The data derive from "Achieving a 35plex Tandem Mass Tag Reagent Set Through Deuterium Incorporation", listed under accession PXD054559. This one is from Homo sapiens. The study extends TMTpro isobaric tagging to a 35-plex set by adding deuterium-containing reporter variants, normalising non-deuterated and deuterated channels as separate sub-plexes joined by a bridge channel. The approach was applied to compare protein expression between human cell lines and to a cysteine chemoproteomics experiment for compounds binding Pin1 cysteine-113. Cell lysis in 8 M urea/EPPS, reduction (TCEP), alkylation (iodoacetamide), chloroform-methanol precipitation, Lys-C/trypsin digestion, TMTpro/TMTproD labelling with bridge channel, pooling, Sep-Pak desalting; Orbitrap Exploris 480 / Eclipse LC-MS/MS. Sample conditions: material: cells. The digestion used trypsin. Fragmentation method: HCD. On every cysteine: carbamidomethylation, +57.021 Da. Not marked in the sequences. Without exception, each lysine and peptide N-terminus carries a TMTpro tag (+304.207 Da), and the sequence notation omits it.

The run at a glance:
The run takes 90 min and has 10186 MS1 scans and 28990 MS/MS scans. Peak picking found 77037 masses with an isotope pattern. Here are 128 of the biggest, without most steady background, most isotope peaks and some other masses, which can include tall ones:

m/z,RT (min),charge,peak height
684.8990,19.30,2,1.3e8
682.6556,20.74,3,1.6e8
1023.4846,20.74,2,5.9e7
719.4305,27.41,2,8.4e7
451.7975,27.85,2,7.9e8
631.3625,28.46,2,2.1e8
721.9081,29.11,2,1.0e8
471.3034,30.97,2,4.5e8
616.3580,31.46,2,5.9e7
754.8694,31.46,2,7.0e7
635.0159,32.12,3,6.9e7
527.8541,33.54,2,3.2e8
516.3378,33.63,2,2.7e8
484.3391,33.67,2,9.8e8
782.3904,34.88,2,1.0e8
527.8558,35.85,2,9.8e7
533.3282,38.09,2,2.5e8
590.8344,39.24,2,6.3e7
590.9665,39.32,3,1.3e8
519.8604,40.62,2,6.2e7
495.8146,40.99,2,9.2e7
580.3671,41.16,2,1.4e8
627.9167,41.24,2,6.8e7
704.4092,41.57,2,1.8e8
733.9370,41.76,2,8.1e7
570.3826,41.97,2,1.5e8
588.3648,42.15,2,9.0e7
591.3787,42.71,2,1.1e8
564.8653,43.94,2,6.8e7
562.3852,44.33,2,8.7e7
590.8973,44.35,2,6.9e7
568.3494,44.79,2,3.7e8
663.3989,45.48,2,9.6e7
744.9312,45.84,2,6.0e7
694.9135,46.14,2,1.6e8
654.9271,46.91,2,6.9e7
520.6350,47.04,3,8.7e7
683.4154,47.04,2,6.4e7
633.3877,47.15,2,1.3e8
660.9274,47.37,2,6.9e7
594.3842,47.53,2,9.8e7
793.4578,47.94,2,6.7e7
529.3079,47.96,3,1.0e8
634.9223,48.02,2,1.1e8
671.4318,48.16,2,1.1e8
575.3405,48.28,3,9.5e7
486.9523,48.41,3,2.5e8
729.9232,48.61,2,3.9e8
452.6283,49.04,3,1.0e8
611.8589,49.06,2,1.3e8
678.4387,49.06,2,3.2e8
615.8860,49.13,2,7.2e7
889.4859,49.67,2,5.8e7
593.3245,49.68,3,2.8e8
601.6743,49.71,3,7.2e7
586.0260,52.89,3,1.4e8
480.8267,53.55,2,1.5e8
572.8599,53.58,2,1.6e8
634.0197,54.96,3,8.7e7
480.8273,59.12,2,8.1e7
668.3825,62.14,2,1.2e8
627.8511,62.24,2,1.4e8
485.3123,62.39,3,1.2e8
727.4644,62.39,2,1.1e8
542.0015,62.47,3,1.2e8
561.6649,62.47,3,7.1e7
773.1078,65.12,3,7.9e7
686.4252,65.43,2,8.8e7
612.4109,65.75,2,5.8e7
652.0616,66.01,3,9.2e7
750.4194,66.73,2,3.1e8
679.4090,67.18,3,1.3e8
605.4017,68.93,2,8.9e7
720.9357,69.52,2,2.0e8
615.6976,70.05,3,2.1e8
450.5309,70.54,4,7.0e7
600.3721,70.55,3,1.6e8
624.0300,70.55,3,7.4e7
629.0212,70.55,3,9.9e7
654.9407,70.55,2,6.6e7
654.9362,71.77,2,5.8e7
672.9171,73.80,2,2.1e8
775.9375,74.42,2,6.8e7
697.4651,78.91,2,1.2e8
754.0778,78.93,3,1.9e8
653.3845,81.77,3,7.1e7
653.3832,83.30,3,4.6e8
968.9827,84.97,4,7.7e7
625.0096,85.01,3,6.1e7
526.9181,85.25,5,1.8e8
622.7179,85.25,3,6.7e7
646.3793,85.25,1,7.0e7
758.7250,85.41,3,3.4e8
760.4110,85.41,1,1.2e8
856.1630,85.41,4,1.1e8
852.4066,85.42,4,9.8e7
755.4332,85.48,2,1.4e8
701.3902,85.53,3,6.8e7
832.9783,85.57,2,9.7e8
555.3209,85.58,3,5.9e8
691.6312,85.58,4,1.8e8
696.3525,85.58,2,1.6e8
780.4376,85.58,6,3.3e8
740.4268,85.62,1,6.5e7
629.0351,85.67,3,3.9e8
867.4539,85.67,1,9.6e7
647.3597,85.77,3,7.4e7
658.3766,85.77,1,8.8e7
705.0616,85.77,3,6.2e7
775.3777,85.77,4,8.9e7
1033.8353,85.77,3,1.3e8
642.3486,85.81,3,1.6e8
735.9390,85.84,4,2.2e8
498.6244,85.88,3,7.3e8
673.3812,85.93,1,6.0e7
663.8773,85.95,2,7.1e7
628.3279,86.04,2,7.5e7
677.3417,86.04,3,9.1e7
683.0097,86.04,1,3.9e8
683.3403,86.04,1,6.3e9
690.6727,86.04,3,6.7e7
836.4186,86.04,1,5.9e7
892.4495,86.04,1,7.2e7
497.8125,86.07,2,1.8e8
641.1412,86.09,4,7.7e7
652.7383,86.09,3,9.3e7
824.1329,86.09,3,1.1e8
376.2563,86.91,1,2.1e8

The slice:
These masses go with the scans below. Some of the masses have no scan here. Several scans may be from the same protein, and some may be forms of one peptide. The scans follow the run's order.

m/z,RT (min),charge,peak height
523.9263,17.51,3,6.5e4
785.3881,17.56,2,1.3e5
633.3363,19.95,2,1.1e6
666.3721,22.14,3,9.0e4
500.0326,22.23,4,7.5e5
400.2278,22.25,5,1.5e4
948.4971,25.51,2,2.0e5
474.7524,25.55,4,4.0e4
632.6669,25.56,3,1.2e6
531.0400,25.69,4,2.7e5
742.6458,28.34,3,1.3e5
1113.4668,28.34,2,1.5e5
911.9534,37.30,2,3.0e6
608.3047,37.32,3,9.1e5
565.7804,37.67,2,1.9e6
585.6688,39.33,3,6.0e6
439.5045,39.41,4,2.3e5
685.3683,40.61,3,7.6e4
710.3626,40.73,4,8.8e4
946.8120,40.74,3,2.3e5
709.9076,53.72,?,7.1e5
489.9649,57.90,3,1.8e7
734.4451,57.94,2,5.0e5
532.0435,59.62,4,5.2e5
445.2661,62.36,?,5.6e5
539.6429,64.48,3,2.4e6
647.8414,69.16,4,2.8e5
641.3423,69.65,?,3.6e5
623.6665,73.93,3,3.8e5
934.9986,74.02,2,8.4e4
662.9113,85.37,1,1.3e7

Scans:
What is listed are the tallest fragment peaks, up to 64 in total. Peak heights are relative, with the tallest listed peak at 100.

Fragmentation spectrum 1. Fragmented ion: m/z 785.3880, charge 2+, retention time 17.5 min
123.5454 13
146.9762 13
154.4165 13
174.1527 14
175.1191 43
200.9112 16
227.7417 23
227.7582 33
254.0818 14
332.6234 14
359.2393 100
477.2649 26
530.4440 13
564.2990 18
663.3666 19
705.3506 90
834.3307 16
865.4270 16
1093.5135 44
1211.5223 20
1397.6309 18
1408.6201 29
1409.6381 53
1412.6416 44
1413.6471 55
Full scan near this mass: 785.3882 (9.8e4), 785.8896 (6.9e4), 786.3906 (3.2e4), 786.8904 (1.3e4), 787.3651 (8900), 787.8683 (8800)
Identified fragments: y3 = 359.2393 | y7 = 705.3506 | y11 = 1093.5135 | y1 = 175.1191 | b2 = 477.2649 | b10 = 1211.5223 | b4 = 663.3666 | b3 = 564.2990 | b6 = 865.4270
Top candidate: GDSVSDSGSDALR, 0.99
From: Programmed cell death protein 4 (PDCD4, Q53EL6)

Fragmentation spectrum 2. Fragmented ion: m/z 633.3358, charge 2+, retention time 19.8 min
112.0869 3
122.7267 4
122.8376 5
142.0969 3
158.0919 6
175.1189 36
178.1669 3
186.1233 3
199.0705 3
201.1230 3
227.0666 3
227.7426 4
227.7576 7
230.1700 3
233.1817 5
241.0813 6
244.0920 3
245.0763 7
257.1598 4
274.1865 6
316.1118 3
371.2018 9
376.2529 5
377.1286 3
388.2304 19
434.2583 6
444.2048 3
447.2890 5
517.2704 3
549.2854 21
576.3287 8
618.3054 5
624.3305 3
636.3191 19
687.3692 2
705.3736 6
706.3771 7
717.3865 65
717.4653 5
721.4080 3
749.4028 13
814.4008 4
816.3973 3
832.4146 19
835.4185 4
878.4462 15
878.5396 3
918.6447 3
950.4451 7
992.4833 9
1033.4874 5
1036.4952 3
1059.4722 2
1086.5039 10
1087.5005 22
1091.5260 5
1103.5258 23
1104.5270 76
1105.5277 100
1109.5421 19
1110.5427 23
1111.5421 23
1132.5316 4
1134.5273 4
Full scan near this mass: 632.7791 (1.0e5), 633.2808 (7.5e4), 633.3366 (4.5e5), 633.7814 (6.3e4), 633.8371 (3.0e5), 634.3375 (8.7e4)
Identified fragments: y6 = 717.3865 | y1 = 175.1189 | b2 = 549.2854 | y3 = 388.2304 | y7 = 832.4146 | b3 = 636.3191 | b5 = 878.4462 | b4 = 749.4028 | y3-NH3 = 371.2018 | b6 = 992.4833 | y2 = 274.1865 | b1 = 434.2583 | y1-NH3 = 158.0919 | b3-H2O = 618.3054 | y2-NH3 = 257.1598 | y7-H2O = 814.4008 | a4 = 721.4080 | y4 = 517.2704 | imm R-NH3 = 112.0869 | parent-H2O 2+ = 624.3305
Top candidate: EDSIENVR, 0.99
From: Shootin-1 (SHTN1, A0MZ66)

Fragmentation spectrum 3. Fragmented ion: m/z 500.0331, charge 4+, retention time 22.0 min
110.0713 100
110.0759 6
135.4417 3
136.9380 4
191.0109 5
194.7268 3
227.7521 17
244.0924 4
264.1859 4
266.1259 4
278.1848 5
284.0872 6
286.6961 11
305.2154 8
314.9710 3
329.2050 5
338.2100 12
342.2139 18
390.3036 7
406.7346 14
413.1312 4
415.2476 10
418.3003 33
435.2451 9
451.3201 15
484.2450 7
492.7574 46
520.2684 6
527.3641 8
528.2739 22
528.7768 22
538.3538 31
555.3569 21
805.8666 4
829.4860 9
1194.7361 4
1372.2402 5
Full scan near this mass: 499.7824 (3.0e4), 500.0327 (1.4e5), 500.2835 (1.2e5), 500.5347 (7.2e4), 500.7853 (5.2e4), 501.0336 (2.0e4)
Identified fragments: imm H = 110.0713 | b6 2+ = 492.7574 | b1 = 418.3003 | y2 = 538.3538 | b7 2+ isotope = 528.7768 | b7 2+ = 528.2739 | b2 = 555.3569 | b3 2+ = 342.2139 | y1 = 451.3201 | b4 2+ = 406.7346 | y3 2+ = 338.2100 | y5 2+ = 415.2476 | y5 = 829.4860 | b5 2+ = 435.2451 | whole tag = 305.2154 | a2 = 527.3641 | a1 = 390.3036 | b6-NH3 2+ = 484.2450 | b2 2+ = 278.1848 | y3-H2O 2+ = 329.2050 | internal HQ = 266.1259 | internal GDA = 244.0924
Top candidate: IHQEGDALPGHSK, 0.99
From: Lysine-rich nucleolar protein 1 (KNOP1, Q1ED39)

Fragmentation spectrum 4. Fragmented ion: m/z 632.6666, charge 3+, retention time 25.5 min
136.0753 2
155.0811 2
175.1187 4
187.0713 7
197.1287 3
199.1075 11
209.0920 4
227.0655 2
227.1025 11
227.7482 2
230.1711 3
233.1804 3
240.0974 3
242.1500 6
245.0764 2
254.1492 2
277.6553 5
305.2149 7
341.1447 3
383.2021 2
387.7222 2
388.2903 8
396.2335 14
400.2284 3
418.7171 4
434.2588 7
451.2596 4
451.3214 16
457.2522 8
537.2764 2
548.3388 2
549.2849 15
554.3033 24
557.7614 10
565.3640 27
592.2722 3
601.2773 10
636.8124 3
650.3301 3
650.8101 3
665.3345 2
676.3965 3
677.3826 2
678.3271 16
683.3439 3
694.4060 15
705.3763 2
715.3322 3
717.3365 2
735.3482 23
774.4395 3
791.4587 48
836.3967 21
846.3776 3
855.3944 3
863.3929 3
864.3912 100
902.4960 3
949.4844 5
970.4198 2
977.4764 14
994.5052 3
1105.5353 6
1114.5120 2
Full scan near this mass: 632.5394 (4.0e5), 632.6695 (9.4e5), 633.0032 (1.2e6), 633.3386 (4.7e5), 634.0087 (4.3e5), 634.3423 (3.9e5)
Identified fragments: b5 = 864.3912 | y4 = 791.4587 | y2 = 565.3640 | b4 = 735.3482 | a5 = 836.3967 | b3 = 678.3271 | y1 = 451.3214 | b2 = 549.2849 | y3 = 694.4060 | b6 = 977.4764 | y4 2+ = 396.2335 | internal PE-CO = 199.1075 | internal PE = 227.1025 | whole tag = 305.2149 | b1 = 434.2588 | internal EG = 187.0713 | b7 = 1105.5353 | internal IQ = 242.1500 | a6 = 949.4844 | internal PE-H2O = 209.0920 | y5-H2O 2+ = 451.2596 | y5-NH3 = 902.4960 | y3-H2O = 676.3965 | b5-H2O = 846.3776 | y4-NH3 = 774.4395 | a3 = 650.3301 | internal PEN = 341.1447 | internal DE-H2O = 227.0655 | b4-H2O = 717.3365 | y2-NH3 = 548.3388 | internal DE = 245.0764 | y4-NH3 2+ = 387.7222 | y3-NH3 = 677.3826
Top candidate: EDEGEIQPENK, 0.99
From: Shootin-1 (SHTN1, A0MZ66)

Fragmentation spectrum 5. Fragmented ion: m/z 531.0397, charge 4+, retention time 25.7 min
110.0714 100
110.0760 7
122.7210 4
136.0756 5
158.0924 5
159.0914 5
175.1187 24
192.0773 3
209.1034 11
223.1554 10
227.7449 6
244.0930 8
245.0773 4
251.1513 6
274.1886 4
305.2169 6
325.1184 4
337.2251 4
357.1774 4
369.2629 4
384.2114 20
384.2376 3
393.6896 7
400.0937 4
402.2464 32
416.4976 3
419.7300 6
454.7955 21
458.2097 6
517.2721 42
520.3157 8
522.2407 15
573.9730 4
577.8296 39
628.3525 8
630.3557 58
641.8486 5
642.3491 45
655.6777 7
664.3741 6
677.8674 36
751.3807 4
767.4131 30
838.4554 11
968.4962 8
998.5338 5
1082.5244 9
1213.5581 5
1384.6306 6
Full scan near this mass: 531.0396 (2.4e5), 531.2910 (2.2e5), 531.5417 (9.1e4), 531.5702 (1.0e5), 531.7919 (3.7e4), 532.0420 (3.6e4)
Identified fragments: imm H = 110.0714 | y5 = 630.3557 | b6 2+ = 642.3491 | y4 = 517.2721 | b5 2+ = 577.8296 | b7 2+ = 677.8674 | y3 = 402.2464 | y6 = 767.4131 | y1 = 175.1187 | b3 2+ = 454.7955 | y6 2+ = 384.2114 | internal AH = 209.1034 | y7 = 838.4554 | internal HI-CO = 223.1554 | y9 = 1082.5244 | b4 2+ = 520.3157 | internal DQ = 244.0930 | y7 2+ = 419.7300 | whole tag = 305.2169 | internal HI = 251.1513 | y12 = 1384.6306 | y10 = 1213.5581 | y1-NH3 = 158.0924 | internal IDQ = 357.1774 | b1 2+ = 369.2629 | y2 = 274.1886 | b10 3+ = 573.9730 | internal DE = 245.0773 | y3-H2O = 384.2376
Top candidate: KGNMDEAHIDQVR, 0.99
From: Lysine-rich nucleolar protein 1 (KNOP1, Q1ED39)

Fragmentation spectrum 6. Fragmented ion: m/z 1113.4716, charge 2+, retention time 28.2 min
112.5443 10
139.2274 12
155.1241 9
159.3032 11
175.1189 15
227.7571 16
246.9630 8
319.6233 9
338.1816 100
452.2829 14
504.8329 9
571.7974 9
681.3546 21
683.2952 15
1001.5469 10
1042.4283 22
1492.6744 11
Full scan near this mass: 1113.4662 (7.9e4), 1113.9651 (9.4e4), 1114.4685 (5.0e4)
Identified fragments: y2 = 338.1816 | y8 = 1042.4283 | b3 = 681.3546 | y1 = 175.1189 | y5 = 683.2952 | b1 = 452.2829
Top candidate: FNDSEGDDTEETEDYR, 0.90
From: Bcl-2-associated transcription factor 1 (BCLAF1, Q9NYF8)

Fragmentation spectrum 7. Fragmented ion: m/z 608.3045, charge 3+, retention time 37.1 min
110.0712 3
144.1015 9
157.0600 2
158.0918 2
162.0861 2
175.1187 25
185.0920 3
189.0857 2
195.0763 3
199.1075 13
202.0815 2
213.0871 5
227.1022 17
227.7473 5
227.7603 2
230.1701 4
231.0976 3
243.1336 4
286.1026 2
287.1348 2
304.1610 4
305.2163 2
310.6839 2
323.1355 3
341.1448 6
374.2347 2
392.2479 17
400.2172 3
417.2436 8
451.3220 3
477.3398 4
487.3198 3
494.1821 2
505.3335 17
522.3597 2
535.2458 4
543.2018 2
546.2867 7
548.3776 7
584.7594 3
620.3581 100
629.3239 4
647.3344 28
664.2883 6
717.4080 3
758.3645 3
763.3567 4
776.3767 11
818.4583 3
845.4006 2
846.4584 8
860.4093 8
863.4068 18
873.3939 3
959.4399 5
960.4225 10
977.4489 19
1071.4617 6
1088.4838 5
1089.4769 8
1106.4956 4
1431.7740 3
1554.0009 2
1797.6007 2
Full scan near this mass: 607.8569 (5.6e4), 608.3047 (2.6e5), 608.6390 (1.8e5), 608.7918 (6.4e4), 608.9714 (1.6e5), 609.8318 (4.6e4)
Identified fragments: b3 = 620.3581 | y5 = 647.3344 | y1 = 175.1187 | y8 = 977.4489 | y7 = 863.4068 | b1 = 392.2479 | internal PE = 227.1022 | b2 = 505.3335 | internal PE-CO = 199.1075 | y6 = 776.3767 | y8-NH3 = 960.4225 | b5 = 846.4584 | y3 = 417.2436 | y9-NH3 = 1089.4769 | y4 = 546.2867 | internal PEN = 341.1448 | y9-H2O = 1088.4838 | internal DP = 213.0871 | y8-H2O = 959.4399 | y5-H2O = 629.3239 | a2 = 477.3398 | y9 = 1106.4956 | y2 = 304.1610 | internal EL = 243.1336 | b2-H2O = 487.3198 | internal ET = 231.0976 | y6-H2O = 758.3645 | b4 = 717.4080 | internal DP-CO = 185.0920 | a5 = 818.4583 | internal PEN-H2O = 323.1355 | y3-NH3 = 400.2172 | y7-H2O = 845.4006 | y2-NH3 = 287.1348 | internal NS = 202.0815 | whole tag = 305.2163 | y1-NH3 = 158.0918
Top candidate: SLDPENSETELER, 0.99
From: Shootin-1 (SHTN1, A0MZ66)

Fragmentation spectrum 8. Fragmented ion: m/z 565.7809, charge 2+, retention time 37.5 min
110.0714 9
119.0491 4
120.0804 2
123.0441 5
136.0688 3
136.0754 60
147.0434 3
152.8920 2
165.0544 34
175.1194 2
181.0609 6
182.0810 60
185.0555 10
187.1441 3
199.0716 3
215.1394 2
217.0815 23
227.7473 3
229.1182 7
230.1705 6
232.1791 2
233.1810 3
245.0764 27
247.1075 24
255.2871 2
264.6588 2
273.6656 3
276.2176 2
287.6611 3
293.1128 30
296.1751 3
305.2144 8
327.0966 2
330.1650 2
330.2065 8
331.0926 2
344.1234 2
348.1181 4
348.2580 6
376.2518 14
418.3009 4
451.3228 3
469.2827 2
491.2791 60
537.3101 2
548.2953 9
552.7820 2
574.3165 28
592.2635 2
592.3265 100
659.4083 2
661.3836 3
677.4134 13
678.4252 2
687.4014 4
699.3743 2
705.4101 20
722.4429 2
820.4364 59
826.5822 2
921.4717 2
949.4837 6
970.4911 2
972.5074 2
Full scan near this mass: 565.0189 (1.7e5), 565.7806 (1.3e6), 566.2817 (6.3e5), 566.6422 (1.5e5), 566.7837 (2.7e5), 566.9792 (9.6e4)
Identified fragments: b3 = 592.3265 | b2 = 491.2791 | imm Y = 136.0754 | y1 = 182.0810 | b5 = 820.4364 | y2-H2O = 293.1128 | b3-H2O = 574.3165 | internal DE = 245.0764 | internal DT = 217.0815 | b4 = 705.4101 | b1 = 376.2518 | a4 = 677.4134 | whole tag = 305.2144 | internal LD = 229.1182 | a1 = 348.2580 | b6 = 949.4837 | b4-H2O = 687.4014 | internal TL-CO = 187.1441 | internal DT-H2O = 199.0716 | internal DTL = 330.1650 | internal TL = 215.1394
Top candidate: ADTLDEY, 0.98
From: U6 snRNA-associated Sm-like protein LSm1 (LSM1, O15116)

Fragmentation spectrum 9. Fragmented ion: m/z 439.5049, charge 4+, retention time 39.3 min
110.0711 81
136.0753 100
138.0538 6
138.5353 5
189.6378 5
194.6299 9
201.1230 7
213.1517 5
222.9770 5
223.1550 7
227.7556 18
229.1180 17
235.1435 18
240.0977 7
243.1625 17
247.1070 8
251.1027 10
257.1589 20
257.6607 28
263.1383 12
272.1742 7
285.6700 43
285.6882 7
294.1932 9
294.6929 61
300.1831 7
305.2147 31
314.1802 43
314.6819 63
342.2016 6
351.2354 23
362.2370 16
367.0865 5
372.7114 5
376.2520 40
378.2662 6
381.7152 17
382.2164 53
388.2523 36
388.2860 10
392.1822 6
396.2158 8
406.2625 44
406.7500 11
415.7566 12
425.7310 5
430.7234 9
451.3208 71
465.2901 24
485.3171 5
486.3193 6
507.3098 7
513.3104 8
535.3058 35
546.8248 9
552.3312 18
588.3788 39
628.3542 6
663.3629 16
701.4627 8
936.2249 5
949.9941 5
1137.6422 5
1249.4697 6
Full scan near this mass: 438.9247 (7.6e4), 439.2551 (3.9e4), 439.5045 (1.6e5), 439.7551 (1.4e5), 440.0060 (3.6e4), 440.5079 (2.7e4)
Identified fragments: imm Y = 136.0753 | imm H = 110.0711 | y1 = 451.3208 | y2 2+ = 294.6929 | b1 = 406.2625 | y2 = 588.3788 | b2 = 535.3058 | whole tag = 305.2147 | y5 2+ = 465.2901 | y3 2+ = 351.2354 | internal YV-CO = 235.1435 | internal VE = 229.1180 | b3 = 663.3629 | y4 2+ = 415.7566 | internal YV = 263.1383 | y4-H2O 2+ = 406.7500 | y6 2+ = 546.8248 | y3 = 701.4627 | internal VE-CO = 201.1230 | a2 = 507.3098 | internal YVE = 392.1822 | a1 = 378.2662 | internal VEL = 342.2016
Top candidate: TEQYVELHK, 0.99
From: Gephyrin (GPHN, Q9NQX3)

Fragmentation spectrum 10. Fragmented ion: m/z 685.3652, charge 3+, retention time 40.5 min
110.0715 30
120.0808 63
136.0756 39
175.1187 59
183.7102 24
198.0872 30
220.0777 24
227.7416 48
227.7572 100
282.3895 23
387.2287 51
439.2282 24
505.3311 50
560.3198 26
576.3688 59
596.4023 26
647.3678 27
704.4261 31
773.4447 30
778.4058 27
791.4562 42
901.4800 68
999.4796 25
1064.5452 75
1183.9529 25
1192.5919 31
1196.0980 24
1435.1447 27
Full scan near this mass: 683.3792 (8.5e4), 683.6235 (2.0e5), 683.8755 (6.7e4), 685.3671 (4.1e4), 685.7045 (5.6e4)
Identified fragments: y9 = 1064.5452 | y8 = 901.4800 | b3 = 576.3688 | y1 = 175.1187 | b2 = 505.3311 | b5 = 791.4562 | imm Y = 136.0756 | b4 = 704.4261 | y10 = 1192.5919 | b5-H2O = 773.4447
Top candidate: LSAQSAQYSQQLQAAR, 0.90
From: F-BAR and double SH3 domains protein 1 (FCHSD1, Q86WN1)

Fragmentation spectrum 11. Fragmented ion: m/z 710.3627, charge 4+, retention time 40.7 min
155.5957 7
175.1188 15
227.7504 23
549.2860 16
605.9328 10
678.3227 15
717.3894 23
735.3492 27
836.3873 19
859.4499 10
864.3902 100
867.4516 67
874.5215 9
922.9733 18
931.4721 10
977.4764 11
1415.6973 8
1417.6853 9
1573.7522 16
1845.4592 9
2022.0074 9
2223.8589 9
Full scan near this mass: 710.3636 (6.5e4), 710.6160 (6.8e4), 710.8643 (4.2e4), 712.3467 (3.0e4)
Against scan 4, this peptide measures about 942.44 Da heavier. The peaks in common include scan 4's b2, b3, b4, b5 and b6. Shifted by that mass, divided by the ion's charge: scan 4's y4 2+ to 867.4516 (y12 2+ here).
Identified fragments: b5 = 864.3902 | y12 2+ = 867.4516 | b4 = 735.3492 | y6 = 717.3894 | y13-NH3 2+ = 922.9733 | b2 = 549.2860 | y1 = 175.1188 | b3 = 678.3227 | b6 = 977.4764 | y13 2+ = 931.4721
Top candidate: EDEGEIQPENKEDSIENVR, 0.90
From: Shootin-1 (SHTN1, A0MZ66)

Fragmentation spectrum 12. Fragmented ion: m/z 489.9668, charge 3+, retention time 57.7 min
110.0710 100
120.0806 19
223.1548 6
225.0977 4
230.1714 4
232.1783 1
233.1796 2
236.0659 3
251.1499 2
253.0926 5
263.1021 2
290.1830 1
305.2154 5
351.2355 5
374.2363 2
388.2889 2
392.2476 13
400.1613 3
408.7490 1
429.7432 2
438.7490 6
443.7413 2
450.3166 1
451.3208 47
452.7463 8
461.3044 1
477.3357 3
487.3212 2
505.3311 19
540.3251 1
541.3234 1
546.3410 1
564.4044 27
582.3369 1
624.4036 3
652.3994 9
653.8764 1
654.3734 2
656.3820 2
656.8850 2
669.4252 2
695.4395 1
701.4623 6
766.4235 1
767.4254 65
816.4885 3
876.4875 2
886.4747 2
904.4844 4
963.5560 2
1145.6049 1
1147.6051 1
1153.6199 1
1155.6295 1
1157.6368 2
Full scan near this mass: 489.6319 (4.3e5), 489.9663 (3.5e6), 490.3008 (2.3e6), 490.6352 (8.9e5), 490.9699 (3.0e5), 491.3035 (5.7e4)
Identified fragments: imm H = 110.0710 | b4 = 767.4254 | y1 = 451.3208 | y2 = 564.4044 | imm F = 120.0806 | b2 = 505.3311 | b1 = 392.2476 | b3 = 652.3994 | b5 2+ = 452.7463 | internal HI-CO = 223.1548 | y3 = 701.4623 | y3 2+ = 351.2355 | internal DH = 253.0926 | whole tag = 305.2154 | b5 = 904.4844 | internal DH-CO = 225.0977 | a2 = 477.3357 | internal FDH = 400.1613 | a3 = 624.4036 | y4 = 816.4885 | internal HI = 251.1499 | internal FD = 263.1021 | b2-H2O = 487.3212 | b5-H2O 2+ = 443.7413 | a5 = 876.4875 | y5 = 963.5560 | b5-H2O = 886.4747 | y4 2+ = 408.7490
Top candidate: SIFDHIK, 0.99
From: Bcl-2-associated transcription factor 1 (BCLAF1, Q9NYF8)

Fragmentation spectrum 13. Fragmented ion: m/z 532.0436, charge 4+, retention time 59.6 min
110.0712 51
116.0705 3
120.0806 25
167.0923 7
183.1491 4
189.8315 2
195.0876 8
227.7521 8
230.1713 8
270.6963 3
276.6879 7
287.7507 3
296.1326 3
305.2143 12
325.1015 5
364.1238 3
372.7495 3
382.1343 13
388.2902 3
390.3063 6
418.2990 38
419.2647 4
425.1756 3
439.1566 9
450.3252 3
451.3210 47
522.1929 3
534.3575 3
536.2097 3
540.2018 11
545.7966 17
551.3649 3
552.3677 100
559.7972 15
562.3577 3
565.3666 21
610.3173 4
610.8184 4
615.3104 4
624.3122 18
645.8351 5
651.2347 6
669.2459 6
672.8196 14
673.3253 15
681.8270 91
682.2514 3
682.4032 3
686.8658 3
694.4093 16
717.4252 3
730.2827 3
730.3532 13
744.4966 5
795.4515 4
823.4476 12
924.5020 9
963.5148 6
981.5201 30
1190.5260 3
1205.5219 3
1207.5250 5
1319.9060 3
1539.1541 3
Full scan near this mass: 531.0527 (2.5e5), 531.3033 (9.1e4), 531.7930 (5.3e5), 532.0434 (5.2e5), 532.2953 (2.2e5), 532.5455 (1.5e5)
Identified fragments: y2 = 552.3677 | b9 2+ = 681.8270 | imm H = 110.0712 | y1 = 451.3210 | b1 = 418.2990 | b6 = 981.5201 | imm F = 120.0806 | b2 = 565.3666 | b8 2+ = 624.3122 | b3 = 694.4093 | b7 2+ = 559.7972 | b9-H2O 2+ isotope = 673.3253 | b9-H2O 2+ = 672.8196 | internal HED = 382.1343 | b10 2+ = 730.3532 | whole tag = 305.2143 | b4 = 823.4476 | internal GHED = 439.1566 | b5 = 924.5020 | internal GH = 195.0876 | y2 2+ = 276.6879 | internal GH-CO = 167.0923 | b6-H2O = 963.5148 | a1 = 390.3063 | y4-H2O = 744.4966 | b8-H2O 2+ = 615.3104 | a4 = 795.4515 | y2-H2O = 534.3575 | internal TGH = 296.1326 | internal ETGH = 425.1756 | y4-H2O 2+ = 372.7495 | internal HED-H2O = 364.1238
Top candidate: LFEETGHEDPITK isolated at M+1, 0.99
From: Prolyl endopeptidase-like (PREPL, Q4J6C6)

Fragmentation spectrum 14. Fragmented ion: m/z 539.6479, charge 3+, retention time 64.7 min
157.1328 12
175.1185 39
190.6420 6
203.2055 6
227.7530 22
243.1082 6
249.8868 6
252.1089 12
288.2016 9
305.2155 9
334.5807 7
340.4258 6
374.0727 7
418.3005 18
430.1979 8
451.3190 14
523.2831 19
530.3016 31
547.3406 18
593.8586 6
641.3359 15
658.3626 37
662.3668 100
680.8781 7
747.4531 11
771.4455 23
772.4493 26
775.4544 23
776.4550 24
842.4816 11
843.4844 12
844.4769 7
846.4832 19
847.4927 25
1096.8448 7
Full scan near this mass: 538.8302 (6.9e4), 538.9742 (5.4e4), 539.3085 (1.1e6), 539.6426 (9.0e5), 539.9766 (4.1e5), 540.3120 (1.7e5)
Identified fragments: b3 = 662.3668 | y1 = 175.1185 | y5 = 658.3626 | y4 = 530.3016 | y6 = 771.4455 | b4 = 775.4544 | b5 = 846.4832 | b1 = 418.3005 | b2 = 547.3406 | y5-NH3 = 641.3359 | y7 isotope = 843.4844 | a4 = 747.4531 | y7 = 842.4816 | y2 = 288.2016 | whole tag = 305.2155 | internal QN = 243.1082
Top candidate: IEDLALQNQIR, 0.99
From: Arf-GAP with GTPase, ANK repeat and PH domain-containing protein 3 (AGAP3, Q96P47)

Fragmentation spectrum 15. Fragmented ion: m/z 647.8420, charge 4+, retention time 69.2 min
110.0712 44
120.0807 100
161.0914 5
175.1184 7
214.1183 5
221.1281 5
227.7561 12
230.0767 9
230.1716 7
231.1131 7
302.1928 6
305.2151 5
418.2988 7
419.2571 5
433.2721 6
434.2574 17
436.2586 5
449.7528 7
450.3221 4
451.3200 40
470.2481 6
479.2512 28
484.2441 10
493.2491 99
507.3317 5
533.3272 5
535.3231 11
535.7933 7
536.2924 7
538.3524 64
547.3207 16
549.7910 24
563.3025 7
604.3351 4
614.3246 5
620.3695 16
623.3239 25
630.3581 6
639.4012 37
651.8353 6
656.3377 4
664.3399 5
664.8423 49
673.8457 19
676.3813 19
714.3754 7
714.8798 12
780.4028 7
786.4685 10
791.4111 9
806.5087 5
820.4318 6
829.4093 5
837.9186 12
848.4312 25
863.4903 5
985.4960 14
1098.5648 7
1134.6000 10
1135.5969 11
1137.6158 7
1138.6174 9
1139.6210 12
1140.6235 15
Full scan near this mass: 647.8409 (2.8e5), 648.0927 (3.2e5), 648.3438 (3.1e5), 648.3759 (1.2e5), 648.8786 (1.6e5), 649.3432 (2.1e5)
Identified fragments: imm F = 120.0807 | b6 2+ = 493.2491 | y2 = 538.3524 | b9-H2O 2+ = 664.8423 | imm H = 110.0712 | y1 = 451.3200 | y3 = 639.4012 | b8 2+ = 623.3239 | b5 = 848.4312 | b7 2+ = 549.7910 | b9 2+ = 673.8457 | b3 = 676.3813 | b1 = 434.2574 | b6 = 985.4960 | b10-H2O 2+ isotope = 714.8798 | b12 2+ = 837.9186 | y4 = 786.4685 | b6-H2O 2+ = 484.2441 | b4 = 791.4111 | internal ND = 230.0767 | b11 2+ = 780.4028 | b10-H2O 2+ = 714.3754 | y7-H2O 2+ = 563.3025 | a5 = 820.4318 | b12-NH3 2+ = 829.4093 | b8-H2O 2+ = 614.3246 | whole tag = 305.2151 | internal VN = 214.1183
Top candidate: EIEN[Deamidated]GHIFTVNDQFTSK, 0.99
From: Cullin-3 (CUL3, Q13618)

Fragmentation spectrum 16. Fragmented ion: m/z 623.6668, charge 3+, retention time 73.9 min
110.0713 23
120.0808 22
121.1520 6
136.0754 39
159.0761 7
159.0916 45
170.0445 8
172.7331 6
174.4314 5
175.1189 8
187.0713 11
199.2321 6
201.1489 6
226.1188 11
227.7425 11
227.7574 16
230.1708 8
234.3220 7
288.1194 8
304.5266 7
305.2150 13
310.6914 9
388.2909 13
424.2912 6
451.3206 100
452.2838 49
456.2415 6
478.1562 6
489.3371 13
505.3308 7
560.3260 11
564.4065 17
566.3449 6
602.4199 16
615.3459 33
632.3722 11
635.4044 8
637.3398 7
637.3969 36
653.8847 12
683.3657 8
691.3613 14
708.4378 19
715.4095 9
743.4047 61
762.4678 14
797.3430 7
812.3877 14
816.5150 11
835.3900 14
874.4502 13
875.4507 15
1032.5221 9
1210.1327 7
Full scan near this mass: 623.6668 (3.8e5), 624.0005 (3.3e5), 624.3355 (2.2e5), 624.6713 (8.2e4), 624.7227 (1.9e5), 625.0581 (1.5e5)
Identified fragments: y1 = 451.3206 | b3 = 743.4047 | b1 = 452.2838 | imm W = 159.0916 | imm Y = 136.0754 | y2 = 637.3969 | b2 = 615.3459 | imm F = 120.0808 | y3 = 708.4378 | b4 isotope = 875.4507 | b4 = 874.4502 | whole tag = 305.2150 | internal GE = 187.0713 | a3 = 715.4095 | b6 = 1032.5221 | y2-NH3 2+ = 310.6914 | internal TGE = 288.1194 | internal TG = 159.0761 | a1 = 424.2912
Top candidate: FYQMTGEAWK, 0.99
From: UBX domain-containing protein 8 (UBXN8, O00124)

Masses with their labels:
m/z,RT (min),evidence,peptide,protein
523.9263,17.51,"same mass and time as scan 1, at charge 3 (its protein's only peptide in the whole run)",GDSVSDSGSDALR,PDCD4 (rests on one peptide)
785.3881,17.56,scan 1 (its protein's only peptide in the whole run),GDSVSDSGSDALR,PDCD4 (rests on one peptide)
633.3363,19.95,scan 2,EDSIENVR,SHTN1
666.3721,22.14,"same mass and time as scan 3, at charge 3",IHQEGDALPGHSK,KNOP1
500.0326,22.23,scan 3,IHQEGDALPGHSK,KNOP1
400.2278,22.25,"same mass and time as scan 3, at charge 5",IHQEGDALPGHSK,KNOP1
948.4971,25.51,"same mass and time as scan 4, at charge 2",EDEGEIQPENK,SHTN1
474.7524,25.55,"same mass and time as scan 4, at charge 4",EDEGEIQPENK,SHTN1
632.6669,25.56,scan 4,EDEGEIQPENK,SHTN1
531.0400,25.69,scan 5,KGNMDEAHIDQVR,KNOP1
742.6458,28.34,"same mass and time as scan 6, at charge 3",FNDSEGDDTEETEDYR,BCLAF1
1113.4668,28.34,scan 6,FNDSEGDDTEETEDYR,BCLAF1
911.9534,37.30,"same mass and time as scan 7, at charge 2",SLDPENSETELER,SHTN1
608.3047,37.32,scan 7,SLDPENSETELER,SHTN1
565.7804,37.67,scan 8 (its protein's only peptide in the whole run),ADTLDEY,LSM1 (rests on one peptide)
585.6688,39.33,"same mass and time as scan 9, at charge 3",TEQYVELHK,GPHN
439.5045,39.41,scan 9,TEQYVELHK,GPHN
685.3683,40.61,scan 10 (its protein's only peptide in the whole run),LSAQSAQYSQQLQAAR,FCHSD1 (rests on one peptide)
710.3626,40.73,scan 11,EDEGEIQPENKEDSIENVR,SHTN1
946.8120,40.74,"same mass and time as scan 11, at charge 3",EDEGEIQPENKEDSIENVR,SHTN1
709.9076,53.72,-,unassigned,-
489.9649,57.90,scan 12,SIFDHIK,BCLAF1
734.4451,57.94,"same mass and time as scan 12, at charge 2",SIFDHIK,BCLAF1
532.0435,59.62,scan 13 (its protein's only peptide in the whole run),LFEETGHEDPITK isolated at M+1,PREPL (rests on one peptide)
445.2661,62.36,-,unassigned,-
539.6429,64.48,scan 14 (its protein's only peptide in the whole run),IEDLALQNQIR,AGAP3 (rests on one peptide)
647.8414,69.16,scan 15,EIEN[Deamidated]GHIFTVNDQFTSK,CUL3
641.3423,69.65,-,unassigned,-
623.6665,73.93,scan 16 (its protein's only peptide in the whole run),FYQMTGEAWK,UBXN8 (rests on one peptide)
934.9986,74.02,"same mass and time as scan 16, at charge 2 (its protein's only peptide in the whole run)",FYQMTGEAWK,UBXN8 (rests on one peptide)
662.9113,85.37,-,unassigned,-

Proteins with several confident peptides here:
- Scans 2, 4, 7 and 11: 4 peptides of Shootin-1 (SHTN1, A0MZ66). These scans cover residues 467-479 and 606-624 of its 631 residues.
- Scans 3 and 5: 2 peptides of Lysine-rich nucleolar protein 1 (KNOP1, Q1ED39). These scans cover residues 218-230 and 319-331 of its 458 residues.
- Scans 6 and 12: 2 peptides of Bcl-2-associated transcription factor 1 (BCLAF1, Q9NYF8). These scans cover residues 394-409 and 587-593 of its 920 residues.